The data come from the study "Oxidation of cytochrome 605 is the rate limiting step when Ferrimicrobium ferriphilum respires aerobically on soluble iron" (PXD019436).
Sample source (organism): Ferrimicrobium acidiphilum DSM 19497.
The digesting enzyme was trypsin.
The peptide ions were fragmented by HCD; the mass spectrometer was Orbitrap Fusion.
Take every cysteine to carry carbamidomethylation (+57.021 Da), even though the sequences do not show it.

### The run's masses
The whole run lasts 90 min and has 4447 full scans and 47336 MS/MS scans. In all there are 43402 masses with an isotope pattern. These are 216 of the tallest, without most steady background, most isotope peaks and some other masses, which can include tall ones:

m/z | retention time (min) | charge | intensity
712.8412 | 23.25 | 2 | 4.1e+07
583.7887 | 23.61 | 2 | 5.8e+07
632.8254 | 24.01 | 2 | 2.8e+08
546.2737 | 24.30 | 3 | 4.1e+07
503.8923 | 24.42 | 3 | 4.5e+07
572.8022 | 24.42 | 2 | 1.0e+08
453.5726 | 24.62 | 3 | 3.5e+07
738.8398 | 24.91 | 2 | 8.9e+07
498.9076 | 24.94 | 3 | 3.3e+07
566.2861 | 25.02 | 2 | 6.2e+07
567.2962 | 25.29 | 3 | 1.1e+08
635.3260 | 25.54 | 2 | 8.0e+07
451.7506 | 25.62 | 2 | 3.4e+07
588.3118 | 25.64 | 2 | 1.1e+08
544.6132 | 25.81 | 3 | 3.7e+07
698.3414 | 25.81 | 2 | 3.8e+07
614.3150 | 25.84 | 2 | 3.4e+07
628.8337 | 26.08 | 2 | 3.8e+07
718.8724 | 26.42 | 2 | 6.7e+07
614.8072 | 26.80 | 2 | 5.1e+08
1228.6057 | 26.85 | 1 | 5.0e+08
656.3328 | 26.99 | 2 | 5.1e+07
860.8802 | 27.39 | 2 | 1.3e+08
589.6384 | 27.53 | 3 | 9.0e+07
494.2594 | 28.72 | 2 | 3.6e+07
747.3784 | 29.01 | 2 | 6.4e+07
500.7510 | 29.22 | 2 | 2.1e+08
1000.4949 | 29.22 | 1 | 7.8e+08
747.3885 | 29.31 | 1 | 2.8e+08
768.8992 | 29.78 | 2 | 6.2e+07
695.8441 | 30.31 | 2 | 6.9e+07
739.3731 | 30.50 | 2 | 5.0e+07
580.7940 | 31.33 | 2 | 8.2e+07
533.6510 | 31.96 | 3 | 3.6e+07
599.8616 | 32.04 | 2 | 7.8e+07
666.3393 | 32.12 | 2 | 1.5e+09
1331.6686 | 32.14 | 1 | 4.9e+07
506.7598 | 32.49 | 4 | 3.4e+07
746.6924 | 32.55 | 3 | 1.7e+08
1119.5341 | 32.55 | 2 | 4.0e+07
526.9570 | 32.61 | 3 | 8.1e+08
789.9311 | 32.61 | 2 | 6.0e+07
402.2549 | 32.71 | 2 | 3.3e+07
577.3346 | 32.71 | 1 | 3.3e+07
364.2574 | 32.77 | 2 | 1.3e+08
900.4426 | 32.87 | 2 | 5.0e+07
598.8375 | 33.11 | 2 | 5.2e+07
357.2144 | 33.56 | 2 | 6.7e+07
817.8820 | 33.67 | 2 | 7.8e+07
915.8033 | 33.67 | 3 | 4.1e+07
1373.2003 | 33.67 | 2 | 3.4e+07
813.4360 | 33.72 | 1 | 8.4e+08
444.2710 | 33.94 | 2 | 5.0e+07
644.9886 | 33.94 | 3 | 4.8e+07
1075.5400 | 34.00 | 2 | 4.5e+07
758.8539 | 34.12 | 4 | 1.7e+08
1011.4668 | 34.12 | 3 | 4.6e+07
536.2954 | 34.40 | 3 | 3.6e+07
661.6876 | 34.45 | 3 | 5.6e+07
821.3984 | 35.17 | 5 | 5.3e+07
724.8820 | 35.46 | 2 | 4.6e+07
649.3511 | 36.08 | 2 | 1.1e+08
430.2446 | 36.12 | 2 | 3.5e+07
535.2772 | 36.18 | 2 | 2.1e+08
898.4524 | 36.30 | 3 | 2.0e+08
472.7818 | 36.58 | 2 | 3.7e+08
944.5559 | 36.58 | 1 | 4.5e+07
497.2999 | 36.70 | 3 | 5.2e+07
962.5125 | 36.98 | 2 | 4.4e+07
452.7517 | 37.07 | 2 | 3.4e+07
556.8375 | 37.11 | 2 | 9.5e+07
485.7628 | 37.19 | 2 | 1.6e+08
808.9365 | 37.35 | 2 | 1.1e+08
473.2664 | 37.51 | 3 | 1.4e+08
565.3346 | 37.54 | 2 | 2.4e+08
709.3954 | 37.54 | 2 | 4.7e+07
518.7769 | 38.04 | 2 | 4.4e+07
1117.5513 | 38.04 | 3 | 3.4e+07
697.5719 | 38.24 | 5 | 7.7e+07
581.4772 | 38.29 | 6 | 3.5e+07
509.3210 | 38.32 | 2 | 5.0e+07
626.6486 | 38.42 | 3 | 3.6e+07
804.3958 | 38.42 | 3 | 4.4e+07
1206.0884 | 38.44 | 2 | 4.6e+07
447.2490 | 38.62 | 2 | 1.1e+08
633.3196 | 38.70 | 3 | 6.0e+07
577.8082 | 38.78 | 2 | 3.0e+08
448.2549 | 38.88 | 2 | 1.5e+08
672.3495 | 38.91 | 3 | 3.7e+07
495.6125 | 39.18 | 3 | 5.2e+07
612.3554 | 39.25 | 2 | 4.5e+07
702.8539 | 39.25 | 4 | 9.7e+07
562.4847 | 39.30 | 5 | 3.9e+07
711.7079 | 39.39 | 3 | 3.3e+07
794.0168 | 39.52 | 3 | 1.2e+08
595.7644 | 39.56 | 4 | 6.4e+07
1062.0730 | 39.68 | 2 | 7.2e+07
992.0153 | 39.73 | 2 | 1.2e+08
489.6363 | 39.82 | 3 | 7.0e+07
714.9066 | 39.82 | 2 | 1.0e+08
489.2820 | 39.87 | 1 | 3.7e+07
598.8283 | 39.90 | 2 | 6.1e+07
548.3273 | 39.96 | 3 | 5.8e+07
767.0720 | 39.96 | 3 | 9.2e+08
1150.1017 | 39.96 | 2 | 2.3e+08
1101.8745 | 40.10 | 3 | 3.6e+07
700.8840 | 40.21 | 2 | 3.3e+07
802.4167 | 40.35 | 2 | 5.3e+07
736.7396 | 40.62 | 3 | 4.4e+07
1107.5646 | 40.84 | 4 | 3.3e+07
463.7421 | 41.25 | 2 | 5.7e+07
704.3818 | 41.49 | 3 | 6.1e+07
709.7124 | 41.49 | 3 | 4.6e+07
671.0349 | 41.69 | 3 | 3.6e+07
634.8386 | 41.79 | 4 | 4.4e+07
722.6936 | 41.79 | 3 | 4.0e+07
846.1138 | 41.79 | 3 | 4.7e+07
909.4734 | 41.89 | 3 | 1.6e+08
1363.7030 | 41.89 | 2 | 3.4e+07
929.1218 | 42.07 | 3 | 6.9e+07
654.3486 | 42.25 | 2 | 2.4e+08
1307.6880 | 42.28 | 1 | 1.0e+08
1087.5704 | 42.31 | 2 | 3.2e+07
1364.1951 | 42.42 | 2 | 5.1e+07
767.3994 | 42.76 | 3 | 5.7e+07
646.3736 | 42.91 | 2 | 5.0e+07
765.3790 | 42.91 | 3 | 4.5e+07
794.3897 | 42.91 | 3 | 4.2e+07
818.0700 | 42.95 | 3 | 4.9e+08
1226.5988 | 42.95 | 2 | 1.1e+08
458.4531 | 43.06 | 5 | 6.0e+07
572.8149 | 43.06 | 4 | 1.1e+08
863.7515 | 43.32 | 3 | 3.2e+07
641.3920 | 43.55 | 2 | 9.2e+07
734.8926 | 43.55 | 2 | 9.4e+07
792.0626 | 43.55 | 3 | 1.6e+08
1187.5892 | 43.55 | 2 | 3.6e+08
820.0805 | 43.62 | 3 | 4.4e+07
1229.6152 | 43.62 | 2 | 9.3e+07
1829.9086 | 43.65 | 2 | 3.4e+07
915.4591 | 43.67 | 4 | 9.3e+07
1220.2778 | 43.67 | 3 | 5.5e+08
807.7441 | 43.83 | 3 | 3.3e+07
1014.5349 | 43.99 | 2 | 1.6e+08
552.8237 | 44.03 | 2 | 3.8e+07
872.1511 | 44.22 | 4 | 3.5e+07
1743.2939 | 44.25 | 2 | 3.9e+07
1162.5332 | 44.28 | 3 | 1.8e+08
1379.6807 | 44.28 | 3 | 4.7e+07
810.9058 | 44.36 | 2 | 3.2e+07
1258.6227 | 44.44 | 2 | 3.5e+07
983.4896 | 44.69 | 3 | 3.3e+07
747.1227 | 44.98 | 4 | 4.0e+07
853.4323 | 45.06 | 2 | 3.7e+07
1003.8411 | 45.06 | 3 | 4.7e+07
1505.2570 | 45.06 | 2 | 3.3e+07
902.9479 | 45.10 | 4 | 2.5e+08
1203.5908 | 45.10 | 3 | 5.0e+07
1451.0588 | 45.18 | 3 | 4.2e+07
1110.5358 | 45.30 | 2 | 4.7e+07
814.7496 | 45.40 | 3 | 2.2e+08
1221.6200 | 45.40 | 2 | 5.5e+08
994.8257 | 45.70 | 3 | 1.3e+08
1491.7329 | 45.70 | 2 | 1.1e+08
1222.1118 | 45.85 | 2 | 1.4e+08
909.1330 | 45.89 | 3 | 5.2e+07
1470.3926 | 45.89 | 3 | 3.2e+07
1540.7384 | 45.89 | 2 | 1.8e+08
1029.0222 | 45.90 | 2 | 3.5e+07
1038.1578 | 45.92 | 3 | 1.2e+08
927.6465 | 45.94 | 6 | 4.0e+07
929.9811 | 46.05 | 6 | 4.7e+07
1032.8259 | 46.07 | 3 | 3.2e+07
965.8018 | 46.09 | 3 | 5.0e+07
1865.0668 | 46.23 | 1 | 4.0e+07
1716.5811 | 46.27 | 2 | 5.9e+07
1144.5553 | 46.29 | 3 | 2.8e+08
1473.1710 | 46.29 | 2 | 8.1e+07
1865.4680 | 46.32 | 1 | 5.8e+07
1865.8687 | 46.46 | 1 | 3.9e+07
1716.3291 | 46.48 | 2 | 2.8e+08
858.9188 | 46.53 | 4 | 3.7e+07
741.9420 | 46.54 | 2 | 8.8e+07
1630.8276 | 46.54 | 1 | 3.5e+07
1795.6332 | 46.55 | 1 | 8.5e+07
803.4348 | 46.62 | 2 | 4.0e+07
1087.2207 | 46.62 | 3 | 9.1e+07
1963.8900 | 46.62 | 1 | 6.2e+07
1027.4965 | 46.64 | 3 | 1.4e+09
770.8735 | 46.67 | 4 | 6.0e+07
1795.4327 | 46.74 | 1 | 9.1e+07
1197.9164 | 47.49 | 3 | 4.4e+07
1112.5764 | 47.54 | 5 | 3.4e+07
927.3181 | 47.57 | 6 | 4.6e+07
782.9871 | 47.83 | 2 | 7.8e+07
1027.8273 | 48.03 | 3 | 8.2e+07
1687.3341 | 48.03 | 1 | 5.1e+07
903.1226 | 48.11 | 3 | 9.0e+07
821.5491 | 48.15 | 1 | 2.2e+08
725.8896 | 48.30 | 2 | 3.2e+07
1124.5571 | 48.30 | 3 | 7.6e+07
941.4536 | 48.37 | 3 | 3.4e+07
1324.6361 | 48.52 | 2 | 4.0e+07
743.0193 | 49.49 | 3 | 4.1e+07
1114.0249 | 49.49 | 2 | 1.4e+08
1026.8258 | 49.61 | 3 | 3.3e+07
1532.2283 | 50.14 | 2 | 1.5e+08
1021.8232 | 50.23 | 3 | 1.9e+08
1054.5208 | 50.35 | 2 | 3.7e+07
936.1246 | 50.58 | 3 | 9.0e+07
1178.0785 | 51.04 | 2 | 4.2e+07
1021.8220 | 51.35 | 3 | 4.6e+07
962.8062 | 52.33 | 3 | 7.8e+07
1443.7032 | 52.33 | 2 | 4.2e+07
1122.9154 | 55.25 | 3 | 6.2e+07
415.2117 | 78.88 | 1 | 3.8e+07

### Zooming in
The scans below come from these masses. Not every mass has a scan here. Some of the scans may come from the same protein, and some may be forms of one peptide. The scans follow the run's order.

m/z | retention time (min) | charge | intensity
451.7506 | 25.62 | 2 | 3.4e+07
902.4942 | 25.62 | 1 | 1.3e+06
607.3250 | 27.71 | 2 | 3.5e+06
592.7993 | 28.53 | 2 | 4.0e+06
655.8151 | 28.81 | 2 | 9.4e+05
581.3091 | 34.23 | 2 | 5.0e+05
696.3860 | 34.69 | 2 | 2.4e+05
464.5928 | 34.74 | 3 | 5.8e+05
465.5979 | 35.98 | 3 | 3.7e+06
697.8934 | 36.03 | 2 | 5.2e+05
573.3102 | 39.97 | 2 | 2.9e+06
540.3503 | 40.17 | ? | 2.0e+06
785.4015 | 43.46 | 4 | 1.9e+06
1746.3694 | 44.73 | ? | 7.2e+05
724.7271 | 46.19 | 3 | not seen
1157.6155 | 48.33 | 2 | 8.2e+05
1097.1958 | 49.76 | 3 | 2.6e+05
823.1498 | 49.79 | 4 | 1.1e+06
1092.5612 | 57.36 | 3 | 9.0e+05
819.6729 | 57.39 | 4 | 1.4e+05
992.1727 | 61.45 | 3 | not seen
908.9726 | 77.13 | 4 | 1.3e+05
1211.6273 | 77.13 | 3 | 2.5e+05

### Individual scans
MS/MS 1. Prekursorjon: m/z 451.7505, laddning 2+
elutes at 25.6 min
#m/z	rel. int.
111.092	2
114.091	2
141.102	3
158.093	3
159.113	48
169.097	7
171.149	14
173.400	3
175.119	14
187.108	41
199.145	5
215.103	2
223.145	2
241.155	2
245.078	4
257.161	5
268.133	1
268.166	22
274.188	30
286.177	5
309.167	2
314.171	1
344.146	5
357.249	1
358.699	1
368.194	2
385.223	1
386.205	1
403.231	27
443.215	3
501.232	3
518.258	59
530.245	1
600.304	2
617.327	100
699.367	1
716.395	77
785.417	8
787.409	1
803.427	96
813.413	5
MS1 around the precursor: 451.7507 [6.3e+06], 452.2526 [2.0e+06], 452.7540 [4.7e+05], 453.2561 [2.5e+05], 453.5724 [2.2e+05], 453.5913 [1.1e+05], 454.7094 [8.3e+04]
Peptide candidates:
#1 VSVVDEVR: near certain
Source protein: Large ribosomal subunit protein uL10 (rplJ, A0A0D8FWM3)
Assignments:
- 175.119: y1+
- 274.188: y2+
- 403.231: y3+
- 518.258: y4+
- 617.327: y5+
- 309.167: y5++
- 716.395: y6+
- 358.699: y6++
- 803.427: y7+
- 187.108: b2+
- 286.177: b3+
- 158.093: y1-NH3+
- 257.161: y2-NH3+
- 385.223: y3-H2O+
- 386.205: y3-NH3+
- 501.232: y4-NH3+
- 600.304: y5-NH3+
- 699.367: y6-NH3+
- 785.417: y7-H2O+
- 169.097: b2-H2O+
- 268.166: b3-H2O+
- 159.113: a2+
- 171.149: internal-VV-CO
- 199.145: internal-VV
- 215.103: internal-VD
- 245.078: internal-DE
- 314.171: internal-VVD
- 344.146: internal-VDE
- 443.215: internal-VVDE

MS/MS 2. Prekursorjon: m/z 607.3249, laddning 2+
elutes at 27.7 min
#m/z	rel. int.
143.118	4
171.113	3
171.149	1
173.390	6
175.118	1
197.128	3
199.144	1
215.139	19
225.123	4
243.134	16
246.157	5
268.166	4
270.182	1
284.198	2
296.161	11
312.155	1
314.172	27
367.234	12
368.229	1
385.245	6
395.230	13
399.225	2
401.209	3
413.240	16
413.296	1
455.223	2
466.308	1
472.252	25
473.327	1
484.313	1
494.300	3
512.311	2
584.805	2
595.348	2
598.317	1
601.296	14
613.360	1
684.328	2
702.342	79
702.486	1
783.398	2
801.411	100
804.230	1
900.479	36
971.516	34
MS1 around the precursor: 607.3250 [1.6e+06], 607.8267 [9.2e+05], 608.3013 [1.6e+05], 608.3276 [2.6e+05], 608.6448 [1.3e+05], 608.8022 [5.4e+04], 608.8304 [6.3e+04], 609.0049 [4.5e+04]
Peptide candidates:
#1 ELAVVTEPEAR: near certain
Source protein: FR47-like protein (FEAC_15860, A0A0D8FWM0)
Assignments:
- 175.118: y1+
- 246.157: y2+
- 472.252: y4+
- 601.296: y5+
- 702.342: y6+
- 801.411: y7+
- 401.209: y7++
- 900.479: y8+
- 971.516: y9+
- 243.134: b2+
- 314.172: b3+
- 413.240: b4+
- 512.311: b5+
- 613.360: b6+
- 455.223: y4-NH3+
- 684.328: y6-H2O+
- 783.398: y7-H2O+
- 225.123: b2-H2O+
- 296.161: b3-H2O+
- 395.230: b4-H2O+
- 494.300: b5-H2O+
- 595.348: b6-H2O+
- 215.139: a2+
- 385.245: a4+
- 484.313: a5+
- 598.317: p-H2O++
- 143.118: internal-AV-CO
- 171.113: internal-AV
- 171.149: internal-VV-CO
- 199.144: internal-VV
- 270.182: internal-AVV
- 284.198: internal-LAV

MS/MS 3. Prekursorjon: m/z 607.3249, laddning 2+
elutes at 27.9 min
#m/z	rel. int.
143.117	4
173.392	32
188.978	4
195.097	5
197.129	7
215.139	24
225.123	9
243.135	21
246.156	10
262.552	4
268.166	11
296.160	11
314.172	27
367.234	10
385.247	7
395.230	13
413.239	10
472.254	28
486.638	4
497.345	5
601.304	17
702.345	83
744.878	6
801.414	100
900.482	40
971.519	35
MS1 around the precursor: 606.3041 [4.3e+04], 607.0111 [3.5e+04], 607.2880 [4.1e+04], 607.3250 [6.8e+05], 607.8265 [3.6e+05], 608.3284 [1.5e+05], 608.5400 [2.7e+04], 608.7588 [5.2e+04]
Same precursor as scan 2 and at about the same time. Recurring here: that scan's b3+, b4+, y2+, y4+, y6+, y7+, y8+ and y9+.
Peptide candidates:
#1 ELAVVTEPEAR: near certain
Source protein: FR47-like protein (FEAC_15860, A0A0D8FWM0)
Assignments:
- 246.156: y2+
- 472.254: y4+
- 702.345: y6+
- 801.414: y7+
- 900.482: y8+
- 971.519: y9+
- 243.135: b2+
- 314.172: b3+
- 413.239: b4+
- 225.123: b2-H2O+
- 296.160: b3-H2O+
- 395.230: b4-H2O+
- 215.139: a2+
- 385.247: a4+

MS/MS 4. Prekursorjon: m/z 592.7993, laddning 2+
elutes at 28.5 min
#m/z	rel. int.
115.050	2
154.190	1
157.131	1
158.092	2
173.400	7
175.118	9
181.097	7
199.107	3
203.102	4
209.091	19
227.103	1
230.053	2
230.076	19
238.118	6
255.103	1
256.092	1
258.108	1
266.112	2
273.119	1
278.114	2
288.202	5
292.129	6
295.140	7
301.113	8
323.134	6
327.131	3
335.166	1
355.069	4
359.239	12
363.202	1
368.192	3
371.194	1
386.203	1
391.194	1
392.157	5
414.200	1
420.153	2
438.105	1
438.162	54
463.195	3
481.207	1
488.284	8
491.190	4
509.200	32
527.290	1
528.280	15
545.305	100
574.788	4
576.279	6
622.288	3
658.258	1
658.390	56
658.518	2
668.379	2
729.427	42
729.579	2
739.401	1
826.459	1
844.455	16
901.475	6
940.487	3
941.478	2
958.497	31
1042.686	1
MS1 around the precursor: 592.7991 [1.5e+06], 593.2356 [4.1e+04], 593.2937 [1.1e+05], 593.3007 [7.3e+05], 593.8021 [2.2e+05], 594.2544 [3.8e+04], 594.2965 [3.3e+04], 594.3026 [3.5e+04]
Peptide candidates:
#1 EPGGDALGEAIR: near certain
Source protein: Thymidylate kinase (tmk, A0A0D8FV34)
Assignments:
- 175.118: y1+
- 288.202: y2+
- 359.239: y3+
- 488.284: y4+
- 545.305: y5+
- 658.390: y6+
- 729.427: y7+
- 844.455: y8+
- 901.475: y9+
- 958.497: y10+
- 528.280: y11++
- 227.103: b2+
- 158.092: y1-NH3+
- 527.290: y5-H2O+
- 940.487: y10-H2O+
- 941.478: y10-NH3+
- 209.091: b2-H2O+
- 266.112: b3-H2O+
- 323.134: b4-H2O+
- 438.162: b5-H2O+
- 509.200: b6-H2O+
- 622.288: b7-H2O+
- 199.107: a2+
- 115.050: internal-GG
- 230.076: internal-GGD
- 258.108: internal-GEA
- 301.113: internal-GGDA
- 327.131: internal-PGGD
- 371.194: internal-ALGE

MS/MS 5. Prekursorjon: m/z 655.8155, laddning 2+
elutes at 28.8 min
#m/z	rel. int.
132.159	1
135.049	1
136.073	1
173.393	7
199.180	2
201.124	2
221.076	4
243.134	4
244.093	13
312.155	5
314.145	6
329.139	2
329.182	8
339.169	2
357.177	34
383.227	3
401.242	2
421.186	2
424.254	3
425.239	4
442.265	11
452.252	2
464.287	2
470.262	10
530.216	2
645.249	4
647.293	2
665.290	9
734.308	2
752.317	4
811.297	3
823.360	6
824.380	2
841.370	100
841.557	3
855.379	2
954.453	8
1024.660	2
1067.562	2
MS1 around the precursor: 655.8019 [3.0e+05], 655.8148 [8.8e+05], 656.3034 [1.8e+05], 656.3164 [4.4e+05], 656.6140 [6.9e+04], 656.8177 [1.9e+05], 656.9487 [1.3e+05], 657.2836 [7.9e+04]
Peptide candidates:
#1 GGELIPVDSEHSA: near certain
Source protein: 1-deoxy-D-xylulose 5-phosphate reductoisomerase (dxr, A0A0D8FWS6)
Assignments:
- 314.145: y3+
- 530.216: y5+
- 645.249: y6+
- 841.370: y8+
- 421.186: y8++
- 954.453: y9+
- 244.093: b3+
- 357.177: b4+
- 470.262: b5+
- 823.360: y8-H2O+
- 339.169: b4-H2O+
- 452.252: b5-H2O+
- 329.182: a4+
- 442.265: a5+
- 647.293: p-NH3++
- 243.134: internal-EL
- 312.155: internal-PVD
- 425.239: internal-IPVD
- 665.290: internal-PVDSEH

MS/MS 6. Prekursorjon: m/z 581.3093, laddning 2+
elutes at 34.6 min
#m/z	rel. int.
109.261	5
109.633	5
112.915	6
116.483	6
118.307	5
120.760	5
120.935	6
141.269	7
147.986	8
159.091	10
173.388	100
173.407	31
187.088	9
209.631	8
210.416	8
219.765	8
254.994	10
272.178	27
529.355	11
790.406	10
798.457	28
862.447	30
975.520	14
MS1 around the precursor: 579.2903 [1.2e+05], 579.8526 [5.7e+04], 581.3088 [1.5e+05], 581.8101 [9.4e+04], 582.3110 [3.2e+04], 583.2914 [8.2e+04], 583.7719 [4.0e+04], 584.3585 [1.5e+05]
Peptide candidates:
#1 WIDM(ox)AILQR: very likely
Source protein: N-acyltransferase YncA (yncA, A0A0D8FWP6)
Assignments:
- 529.355: y4+
- 862.447: y7+
- 975.520: y8+
- 272.178: a2+
- 159.091: imm(W)

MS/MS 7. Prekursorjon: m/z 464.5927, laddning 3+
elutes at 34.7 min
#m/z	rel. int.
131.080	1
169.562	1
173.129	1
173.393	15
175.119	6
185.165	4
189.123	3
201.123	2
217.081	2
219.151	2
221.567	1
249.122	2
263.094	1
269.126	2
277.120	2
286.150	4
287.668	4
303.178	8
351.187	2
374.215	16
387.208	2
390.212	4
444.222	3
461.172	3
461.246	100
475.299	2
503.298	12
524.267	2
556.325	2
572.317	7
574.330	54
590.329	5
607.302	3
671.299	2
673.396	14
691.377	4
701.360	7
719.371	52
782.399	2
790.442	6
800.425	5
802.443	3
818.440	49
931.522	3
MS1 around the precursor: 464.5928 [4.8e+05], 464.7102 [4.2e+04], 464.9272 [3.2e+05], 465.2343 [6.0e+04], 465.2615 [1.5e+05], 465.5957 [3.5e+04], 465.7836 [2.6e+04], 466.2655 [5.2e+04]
Peptide candidates:
#1 KGGFLSEVISAQR: near certain
Source protein: Uncharacterized protein (FEAC_18280, A0A0D8FTL5)
Assignments:
- 175.119: y1+
- 303.178: y2+
- 374.215: y3+
- 461.246: y4+
- 574.330: y5+
- 287.668: y5++
- 673.396: y6+
- 802.443: y7+
- 390.212: b4+
- 503.298: b5+
- 590.329: b6+
- 719.371: b7+
- 818.440: b8+
- 931.522: b9+
- 286.150: y2-NH3+
- 444.222: y4-NH3+
- 556.325: y5-H2O+
- 572.317: b6-H2O+
- 701.360: b7-H2O+
- 351.187: b7-H2O++
- 800.425: b8-H2O+
- 475.299: a5+
- 691.377: a7+
- 790.442: a8+
- 173.129: internal-LS-CO
- 201.123: internal-LS
- 217.081: internal-SE

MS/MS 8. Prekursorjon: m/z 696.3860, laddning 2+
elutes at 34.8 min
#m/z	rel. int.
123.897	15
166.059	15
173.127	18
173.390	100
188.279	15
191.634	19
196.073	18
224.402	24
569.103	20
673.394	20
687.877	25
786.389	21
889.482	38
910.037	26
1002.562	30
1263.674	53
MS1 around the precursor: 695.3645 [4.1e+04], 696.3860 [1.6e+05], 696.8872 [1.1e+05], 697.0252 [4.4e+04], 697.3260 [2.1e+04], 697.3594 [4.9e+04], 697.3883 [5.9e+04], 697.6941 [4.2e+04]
Peptide candidates:
#1 KGGFLSEVISAQR: very likely
Source protein: Uncharacterized protein (FEAC_18280, A0A0D8FTL5)
Assignments:
- 673.394: y6+
- 889.482: y8+
- 1002.562: y9+
- 1263.674: y12+
- 687.877: p-NH3++

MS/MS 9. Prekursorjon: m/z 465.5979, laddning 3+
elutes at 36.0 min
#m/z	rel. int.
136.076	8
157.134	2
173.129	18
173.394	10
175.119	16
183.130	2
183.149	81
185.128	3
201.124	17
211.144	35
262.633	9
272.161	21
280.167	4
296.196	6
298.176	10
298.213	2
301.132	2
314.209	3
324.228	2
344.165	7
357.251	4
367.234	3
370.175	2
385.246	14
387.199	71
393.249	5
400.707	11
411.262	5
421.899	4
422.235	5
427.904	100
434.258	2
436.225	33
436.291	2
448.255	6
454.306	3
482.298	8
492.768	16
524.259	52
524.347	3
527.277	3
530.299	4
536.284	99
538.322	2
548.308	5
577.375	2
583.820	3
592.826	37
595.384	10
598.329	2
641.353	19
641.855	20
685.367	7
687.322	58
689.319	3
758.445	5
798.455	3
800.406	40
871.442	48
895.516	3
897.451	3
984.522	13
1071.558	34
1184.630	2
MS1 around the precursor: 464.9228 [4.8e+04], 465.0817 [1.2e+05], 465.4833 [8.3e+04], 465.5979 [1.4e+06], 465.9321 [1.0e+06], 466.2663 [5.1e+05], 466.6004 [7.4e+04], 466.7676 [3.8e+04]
Peptide candidates:
#1 LPISLALYHPDR: near certain
Source protein: 1-deoxy-D-xylulose 5-phosphate reductoisomerase (dxr, A0A0D8FWS6)
Assignments:
- 175.119: y1+
- 387.199: y3+
- 524.259: y4+
- 262.633: y4++
- 687.322: y5+
- 344.165: y5++
- 800.406: y6+
- 400.707: y6++
- 871.442: y7+
- 436.225: y7++
- 984.522: y8+
- 492.768: y8++
- 1071.558: y9+
- 536.284: y9++
- 592.826: y10++
- 641.353: y11++
- 427.904: y11+++
- 211.144: b2+
- 324.228: b3+
- 411.262: b4+
- 524.347: b5+
- 595.384: b6+
- 370.175: y3-NH3+
- 527.277: y9-H2O++
- 583.820: y10-H2O++
- 393.249: b4-H2O+
- 577.375: b6-H2O+
- 183.149: a2+
- 157.134: internal-LA-CO
- 173.129: internal-IS-CO
- 185.128: internal-LA
- 201.124: internal-IS
- 272.161: internal-SLA
- 280.167: internal-PIS-H2O
- 296.196: internal-ISL-H2O
- 298.176: internal-PIS
- 298.213: internal-LAL
- 301.132: internal-YH
- 314.209: internal-ISL
- 385.246: internal-ISLA
- 482.298: internal-PISLA
- 136.076: imm(Y)
- 641.855: y11++ M+1

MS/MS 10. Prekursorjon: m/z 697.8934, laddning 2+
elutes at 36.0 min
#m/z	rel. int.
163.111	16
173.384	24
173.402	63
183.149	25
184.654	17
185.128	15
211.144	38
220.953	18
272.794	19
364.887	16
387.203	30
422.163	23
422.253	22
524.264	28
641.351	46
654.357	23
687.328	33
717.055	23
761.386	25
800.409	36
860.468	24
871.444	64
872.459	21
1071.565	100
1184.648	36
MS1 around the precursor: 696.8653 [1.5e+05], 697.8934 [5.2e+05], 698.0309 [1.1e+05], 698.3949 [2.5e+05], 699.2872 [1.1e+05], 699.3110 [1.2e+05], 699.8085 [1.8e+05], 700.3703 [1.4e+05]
The same neutral mass as scan 9, in a different charge state and at about the same time. Recurring here: scan 9's b2+, y3+, y4+, y5+, y6+, y7+, y9+ and y11++.
Peptide candidates:
#1 LPISLALYHPDR: near certain
Source protein: 1-deoxy-D-xylulose 5-phosphate reductoisomerase (dxr, A0A0D8FWS6)
Assignments:
- 387.203: y3+
- 524.264: y4+
- 687.328: y5+
- 800.409: y6+
- 871.444: y7+
- 1071.565: y9+
- 1184.648: y10+
- 641.351: y11++
- 211.144: b2+
- 183.149: a2+
- 185.128: internal-LA

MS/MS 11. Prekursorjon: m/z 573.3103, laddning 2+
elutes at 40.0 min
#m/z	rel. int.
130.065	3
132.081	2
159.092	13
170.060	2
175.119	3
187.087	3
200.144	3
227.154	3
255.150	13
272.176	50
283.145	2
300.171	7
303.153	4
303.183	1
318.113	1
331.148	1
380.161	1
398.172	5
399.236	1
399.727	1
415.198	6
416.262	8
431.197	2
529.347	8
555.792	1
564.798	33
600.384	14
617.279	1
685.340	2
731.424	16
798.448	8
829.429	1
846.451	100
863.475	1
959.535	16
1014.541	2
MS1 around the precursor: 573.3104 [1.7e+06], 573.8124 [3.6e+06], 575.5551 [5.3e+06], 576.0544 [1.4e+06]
Against scan 6, this peptide measures about 16.00 Da lighter. Recurring here: that scan's y4+. Moved by the same mass: that scan's y7+ to 846.451, y8+ to 959.535.
Peptide candidates:
#1 WIDMAILQR: near certain
Source protein: N-acyltransferase YncA (yncA, A0A0D8FWP6)
Assignments:
- 175.119: y1+
- 416.262: y3+
- 529.347: y4+
- 600.384: y5+
- 731.424: y6+
- 846.451: y7+
- 959.535: y8+
- 300.171: b2+
- 415.198: b3+
- 617.279: b5+
- 399.236: y3-NH3+
- 829.429: y7-NH3+
- 272.176: a2+
- 564.798: p-NH3++
- 318.113: internal-DMA
- 431.197: internal-IDMA
- 159.092: imm(W)

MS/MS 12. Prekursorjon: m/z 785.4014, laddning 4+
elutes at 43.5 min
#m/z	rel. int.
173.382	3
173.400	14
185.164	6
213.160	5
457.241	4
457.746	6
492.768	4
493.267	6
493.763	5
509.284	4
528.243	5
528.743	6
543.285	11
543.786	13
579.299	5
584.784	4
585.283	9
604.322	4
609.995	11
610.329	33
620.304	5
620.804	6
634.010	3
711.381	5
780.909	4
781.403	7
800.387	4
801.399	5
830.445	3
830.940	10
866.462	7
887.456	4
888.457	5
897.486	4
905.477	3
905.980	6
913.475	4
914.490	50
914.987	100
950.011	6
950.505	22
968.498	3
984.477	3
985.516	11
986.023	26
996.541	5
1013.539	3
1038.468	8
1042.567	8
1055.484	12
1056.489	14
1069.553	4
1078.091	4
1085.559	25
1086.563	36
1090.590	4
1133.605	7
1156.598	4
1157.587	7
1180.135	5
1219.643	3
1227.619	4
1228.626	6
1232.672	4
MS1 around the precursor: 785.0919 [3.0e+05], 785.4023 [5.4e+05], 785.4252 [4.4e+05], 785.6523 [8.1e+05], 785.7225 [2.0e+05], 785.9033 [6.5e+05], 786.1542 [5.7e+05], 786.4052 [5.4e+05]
Peptide candidates:
#1 STTNNYVGFALAAPAVAQ(deam)EVHTALTTPQHK: very likely
Source protein: Serine proteasec (FEAC_10990, A0A0D8FY13)
Assignments:
- 509.284: y4+
- 610.329: y5+
- 711.381: y6+
- 996.541: y9+
- 1133.605: y10+
- 1232.672: y11+
- 781.403: y14++
- 830.940: y15++
- 866.462: y16++
- 914.987: y17++
- 950.505: y18++
- 634.010: y18+++
- 986.023: y19++
- 1042.567: y20++
- 1078.091: y21++
- 1180.135: y23++
- 1055.484: b10+
- 905.980: y17-H2O++
- 1069.553: y21-NH3++
- 1038.468: b10-NH3+
- 780.909: p-H2O++++
- 1056.489: b10+ M+1

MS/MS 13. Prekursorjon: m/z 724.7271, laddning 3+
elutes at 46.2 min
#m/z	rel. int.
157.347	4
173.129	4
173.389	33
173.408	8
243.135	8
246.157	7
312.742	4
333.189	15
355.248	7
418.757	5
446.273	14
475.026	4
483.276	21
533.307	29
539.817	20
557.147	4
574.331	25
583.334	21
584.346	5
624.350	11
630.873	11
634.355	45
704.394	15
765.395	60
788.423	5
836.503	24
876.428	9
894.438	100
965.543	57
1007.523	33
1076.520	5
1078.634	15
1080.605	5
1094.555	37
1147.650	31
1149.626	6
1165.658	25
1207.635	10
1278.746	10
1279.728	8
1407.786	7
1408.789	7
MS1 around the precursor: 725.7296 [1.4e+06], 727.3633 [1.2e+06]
Peptide candidates:
#1 VVRPGDVLELSIEMTSLSAR: near certain
Source protein: 3-hydroxyacyl-[acyl-carrier-protein] dehydratase FabZ (fabZ, A0A0D8FR67)
Assignments:
- 246.157: y2+
- 333.189: y3+
- 446.273: y4+
- 533.307: y5+
- 634.355: y6+
- 765.395: y7+
- 894.438: y8+
- 1007.523: y9+
- 1094.555: y10+
- 1207.635: y11+
- 355.248: b3+
- 624.350: b6+
- 836.503: b8+
- 418.757: b8++
- 965.543: b9+
- 483.276: b9++
- 1078.634: b10+
- 539.817: b10++
- 1165.658: b11+
- 583.334: b11++
- 1278.746: b12+
- 1407.786: b13+
- 704.394: b13++
- 876.428: y8-H2O+
- 1147.650: b11-H2O+
- 574.331: b11-H2O++
- 630.873: b12-H2O++
- 243.135: internal-LE
- 1408.789: b13+ M+1

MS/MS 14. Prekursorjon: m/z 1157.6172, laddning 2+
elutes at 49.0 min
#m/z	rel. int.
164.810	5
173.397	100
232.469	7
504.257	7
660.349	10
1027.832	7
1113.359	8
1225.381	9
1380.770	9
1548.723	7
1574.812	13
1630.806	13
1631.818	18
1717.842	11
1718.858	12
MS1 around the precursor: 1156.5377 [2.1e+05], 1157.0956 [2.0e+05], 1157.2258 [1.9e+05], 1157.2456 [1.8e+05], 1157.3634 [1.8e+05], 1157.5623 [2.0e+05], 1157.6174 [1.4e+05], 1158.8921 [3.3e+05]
Peptide candidates:
#1 ALVLSLSGPSDDATLTIGVGNWK: toss-up
Source protein: Uncharacterized protein (FEAC_18280, A0A0D8FTL5), if the peptide is right
Assignments:
- 504.257: y4+
- 660.349: y6+
- 1630.806: y16+
- 1717.842: y17+
- 1631.818: y16+ M+1
- 1718.858: y17+ M+1

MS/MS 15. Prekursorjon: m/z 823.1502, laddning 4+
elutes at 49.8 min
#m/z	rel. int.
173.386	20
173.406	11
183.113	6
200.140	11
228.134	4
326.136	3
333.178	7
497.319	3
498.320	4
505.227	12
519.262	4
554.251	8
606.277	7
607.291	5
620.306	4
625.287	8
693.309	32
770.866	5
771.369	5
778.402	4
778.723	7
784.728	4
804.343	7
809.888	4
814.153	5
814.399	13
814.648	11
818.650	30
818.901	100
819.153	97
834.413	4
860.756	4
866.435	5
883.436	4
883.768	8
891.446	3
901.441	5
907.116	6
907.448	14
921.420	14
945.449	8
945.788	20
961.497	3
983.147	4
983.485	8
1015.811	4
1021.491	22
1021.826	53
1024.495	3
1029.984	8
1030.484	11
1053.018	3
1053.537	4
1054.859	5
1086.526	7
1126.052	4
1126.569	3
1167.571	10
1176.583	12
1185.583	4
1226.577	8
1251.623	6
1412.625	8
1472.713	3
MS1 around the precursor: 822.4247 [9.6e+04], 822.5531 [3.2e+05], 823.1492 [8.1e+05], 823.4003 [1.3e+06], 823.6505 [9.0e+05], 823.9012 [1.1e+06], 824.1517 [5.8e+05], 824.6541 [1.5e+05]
Peptide candidates:
#1 QVDLDAFSNKIEEFLKGEGFTVESTGDADK: near certain
Source protein: Uncharacterized protein (FEAC_18280, A0A0D8FTL5)
Assignments:
- 333.178: y3+
- 505.227: y5+
- 606.277: y6+
- 693.309: y7+
- 921.420: y9+
- 1412.625: y14+
- 770.866: y15++
- 1029.984: y19++
- 1086.526: y20++
- 834.413: y23+++
- 883.436: y24+++
- 907.116: y25+++
- 945.449: y26+++
- 983.147: y27+++
- 1021.491: y28+++
- 228.134: b2+
- 818.901: b14++
- 866.435: b23+++
- 804.343: y8-H2O+
- 326.136: b3-NH3+
- 554.251: b5-NH3+
- 625.287: b6-NH3+
- 771.369: b7-H2O+
- 1472.713: b13-NH3+
- 809.888: b14-H2O++
- 1126.052: b20-NH3++
- 1176.583: b21-NH3++
- 200.140: a2+
- 818.650: p-H2O++++
- 883.768: y24+++ M+1
- 907.448: y25+++ M+1
- 945.788: y26+++ M+1
- 983.485: y27+++ M+1
- 1021.826: y28+++ M+1
- 1030.484: y19++ M+1

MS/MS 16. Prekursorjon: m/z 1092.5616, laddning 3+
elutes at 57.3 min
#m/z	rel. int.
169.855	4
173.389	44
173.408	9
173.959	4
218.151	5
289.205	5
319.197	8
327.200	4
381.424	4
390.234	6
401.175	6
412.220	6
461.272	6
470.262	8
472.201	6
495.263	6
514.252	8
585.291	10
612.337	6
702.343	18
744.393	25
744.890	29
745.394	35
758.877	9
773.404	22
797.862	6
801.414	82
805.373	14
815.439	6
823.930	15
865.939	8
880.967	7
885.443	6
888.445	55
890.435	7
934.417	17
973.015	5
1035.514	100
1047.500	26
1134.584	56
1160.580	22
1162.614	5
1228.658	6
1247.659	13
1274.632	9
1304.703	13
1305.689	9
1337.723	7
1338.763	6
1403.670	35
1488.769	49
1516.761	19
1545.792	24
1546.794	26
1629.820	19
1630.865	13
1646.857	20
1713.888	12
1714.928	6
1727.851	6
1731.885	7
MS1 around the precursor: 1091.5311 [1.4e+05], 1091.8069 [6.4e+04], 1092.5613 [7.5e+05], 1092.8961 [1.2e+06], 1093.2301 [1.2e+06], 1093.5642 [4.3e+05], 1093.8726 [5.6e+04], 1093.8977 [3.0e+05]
Peptide candidates:
#1 IAAQ(deam)EAGYELLNELLTGPSGLVFSGPDAAATAK: very likely
Source protein: Large ribosomal subunit protein uL10 (rplJ, A0A0D8FWM3)
Assignments:
- 218.151: y2+
- 319.197: y3+
- 390.234: y4+
- 461.272: y5+
- 744.393: y8+
- 801.414: y9+
- 888.445: y10+
- 1035.514: y11+
- 1134.584: y12+
- 1247.659: y13+
- 1304.703: y14+
- 1488.769: y16+
- 744.890: y16++
- 1545.792: y17+
- 773.404: y17++
- 1646.857: y18+
- 823.930: y18++
- 514.252: b5+
- 585.291: b6+
- 805.373: b8+
- 934.417: b9+
- 1047.500: b10+
- 1160.580: b11+
- 1274.632: b12+
- 1403.670: b13+
- 1516.761: b14+
- 1629.820: b15+
- 1162.614: y24-H2O++
- 1713.888: b16-NH3+
- 470.262: internal-ELLN
- 745.394: y16++ M+1
- 1546.794: y17+ M+1

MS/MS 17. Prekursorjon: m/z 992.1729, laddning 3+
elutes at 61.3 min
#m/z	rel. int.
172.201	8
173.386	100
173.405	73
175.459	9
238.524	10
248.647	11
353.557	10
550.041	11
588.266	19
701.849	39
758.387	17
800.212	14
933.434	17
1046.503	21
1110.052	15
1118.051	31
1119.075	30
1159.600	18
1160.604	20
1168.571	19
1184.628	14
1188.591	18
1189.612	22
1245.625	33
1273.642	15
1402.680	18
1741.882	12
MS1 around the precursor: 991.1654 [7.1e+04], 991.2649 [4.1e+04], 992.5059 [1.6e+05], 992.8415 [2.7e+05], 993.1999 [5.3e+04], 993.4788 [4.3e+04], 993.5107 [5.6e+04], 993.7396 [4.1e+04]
Peptide candidates:
#1 IAAQEAGYELLNELLTGPSGLVFSGPDAAA: very likely
Source protein: Large ribosomal subunit protein uL10 (rplJ, A0A0D8FWM3)
Assignments:
- 588.266: y7+
- 1188.591: y13+
- 1245.625: y14+
- 933.434: b9+
- 1046.503: b10+
- 1159.600: b11+
- 1273.642: b12+
- 1402.680: b13+
- 1160.604: b11+ M+1

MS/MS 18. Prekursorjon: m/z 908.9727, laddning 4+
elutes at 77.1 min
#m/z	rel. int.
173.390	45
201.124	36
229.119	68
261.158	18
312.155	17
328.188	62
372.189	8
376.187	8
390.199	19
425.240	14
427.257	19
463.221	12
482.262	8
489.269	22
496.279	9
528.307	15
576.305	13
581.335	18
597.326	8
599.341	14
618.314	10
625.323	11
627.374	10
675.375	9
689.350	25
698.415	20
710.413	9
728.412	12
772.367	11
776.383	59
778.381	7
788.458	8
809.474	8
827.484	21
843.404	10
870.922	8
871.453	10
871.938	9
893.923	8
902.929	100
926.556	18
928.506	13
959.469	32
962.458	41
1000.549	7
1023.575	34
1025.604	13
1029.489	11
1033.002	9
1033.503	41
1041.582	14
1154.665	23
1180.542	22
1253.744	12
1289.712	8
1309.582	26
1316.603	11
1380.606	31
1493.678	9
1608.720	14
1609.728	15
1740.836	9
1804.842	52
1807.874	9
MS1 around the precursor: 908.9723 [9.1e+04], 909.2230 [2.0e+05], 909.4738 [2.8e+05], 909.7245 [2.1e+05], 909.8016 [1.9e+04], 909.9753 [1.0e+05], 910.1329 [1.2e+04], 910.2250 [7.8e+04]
Peptide candidates:
#1 DLVVTAVETLLVSDLFLPVDIAEM(ox)AWSAEVENK: near certain
Source protein: Uncharacterized protein (FEAC_18280, A0A0D8FTL5)
Assignments:
- 261.158: y2+
- 390.199: y3+
- 489.269: y4+
- 618.314: y5+
- 689.350: y6+
- 776.383: y7+
- 962.458: y8+
- 1033.503: y9+
- 1180.542: y10+
- 1309.582: y11+
- 1380.606: y12+
- 1493.678: y13+
- 1608.720: y14+
- 1804.842: y16+
- 902.929: y16++
- 959.469: y17++
- 1033.002: y18++
- 229.119: b2+
- 328.188: b3+
- 427.257: b4+
- 528.307: b5+
- 599.341: b6+
- 698.415: b7+
- 928.506: b9+
- 1041.582: b10+
- 1154.665: b11+
- 1253.744: b12+
- 372.189: y3-H2O+
- 893.923: y16-H2O++
- 581.335: b6-H2O+
- 1023.575: b10-H2O+
- 201.124: a2+
- 312.155: internal-PVD
- 376.187: internal-DLF
- 425.240: internal-LPVD
- 463.221: internal-SDLF
- 496.279: internal-PVDIA
- 625.323: internal-PVDIAE
- 1609.728: y14+ M+1

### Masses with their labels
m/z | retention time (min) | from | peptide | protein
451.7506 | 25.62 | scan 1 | VSVVDEVR | rplJ
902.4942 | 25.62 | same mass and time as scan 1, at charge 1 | VSVVDEVR | rplJ
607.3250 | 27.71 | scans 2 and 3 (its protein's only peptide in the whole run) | ELAVVTEPEAR | FR47-like protein (A0A0D8FWM0) (rests on one peptide)
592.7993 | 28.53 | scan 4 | EPGGDALGEAIR | tmk
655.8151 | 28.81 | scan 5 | GGELIPVDSEHSA | dxr
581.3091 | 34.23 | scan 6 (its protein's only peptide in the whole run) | WIDM(ox)AILQR | yncA (rests on one peptide)
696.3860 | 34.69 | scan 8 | KGGFLSEVISAQR | Uncharacterized protein (A0A0D8FTL5)
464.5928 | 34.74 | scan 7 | KGGFLSEVISAQR | Uncharacterized protein (A0A0D8FTL5)
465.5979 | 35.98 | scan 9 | LPISLALYHPDR | dxr
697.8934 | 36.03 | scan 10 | LPISLALYHPDR | dxr
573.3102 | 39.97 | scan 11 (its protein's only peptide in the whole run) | WIDMAILQR | yncA (rests on one peptide)
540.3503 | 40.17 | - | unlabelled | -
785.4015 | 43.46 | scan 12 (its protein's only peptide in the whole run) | STTNNYVGFALAAPAVAQ(deam)EVHTALTTPQHK | Serine proteasec (A0A0D8FY13) (rests on one peptide)
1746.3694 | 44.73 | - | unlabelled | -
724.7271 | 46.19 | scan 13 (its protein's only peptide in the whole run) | VVRPGDVLELSIEMTSLSAR | fabZ (rests on one peptide)
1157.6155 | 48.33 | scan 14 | ALVLSLSGPSDDATLTIGVGNWK (uncertain) | Uncharacterized protein (A0A0D8FTL5), if the peptide is right
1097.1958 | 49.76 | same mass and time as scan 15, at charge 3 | QVDLDAFSNKIEEFLKGEGFTVESTGDADK | Uncharacterized protein (A0A0D8FTL5)
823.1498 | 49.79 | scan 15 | QVDLDAFSNKIEEFLKGEGFTVESTGDADK | Uncharacterized protein (A0A0D8FTL5)
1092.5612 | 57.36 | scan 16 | IAAQ(deam)EAGYELLNELLTGPSGLVFSGPDAAATAK | rplJ
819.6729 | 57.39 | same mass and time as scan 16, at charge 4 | IAAQ(deam)EAGYELLNELLTGPSGLVFSGPDAAATAK | rplJ
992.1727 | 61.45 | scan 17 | IAAQEAGYELLNELLTGPSGLVFSGPDAAA | rplJ
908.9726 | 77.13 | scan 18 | DLVVTAVETLLVSDLFLPVDIAEM(ox)AWSAEVENK | Uncharacterized protein (A0A0D8FTL5)
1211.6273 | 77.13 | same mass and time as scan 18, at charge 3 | DLVVTAVETLLVSDLFLPVDIAEM(ox)AWSAEVENK | Uncharacterized protein (A0A0D8FTL5)

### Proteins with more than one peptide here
- Scans 1, 16 and 17: 3 peptides of Large ribosomal subunit protein uL10 (rplJ, A0A0D8FWM3). These scans cover residues 10-17 and 63-95 of its 176 residues.
- Scans 5, 9 and 10: 2 peptides of 1-deoxy-D-xylulose 5-phosphate reductoisomerase (dxr, A0A0D8FWS6). These scans cover residues 136-148 and 263-274 of its 384 residues.
- Scans 7, 8, 15 and 18: 3 peptides of Uncharacterized protein (FEAC_18280, A0A0D8FTL5). These scans cover residues 13-42, 50-62 and 87-119 of its 128 residues. Scan 14 may belong here too.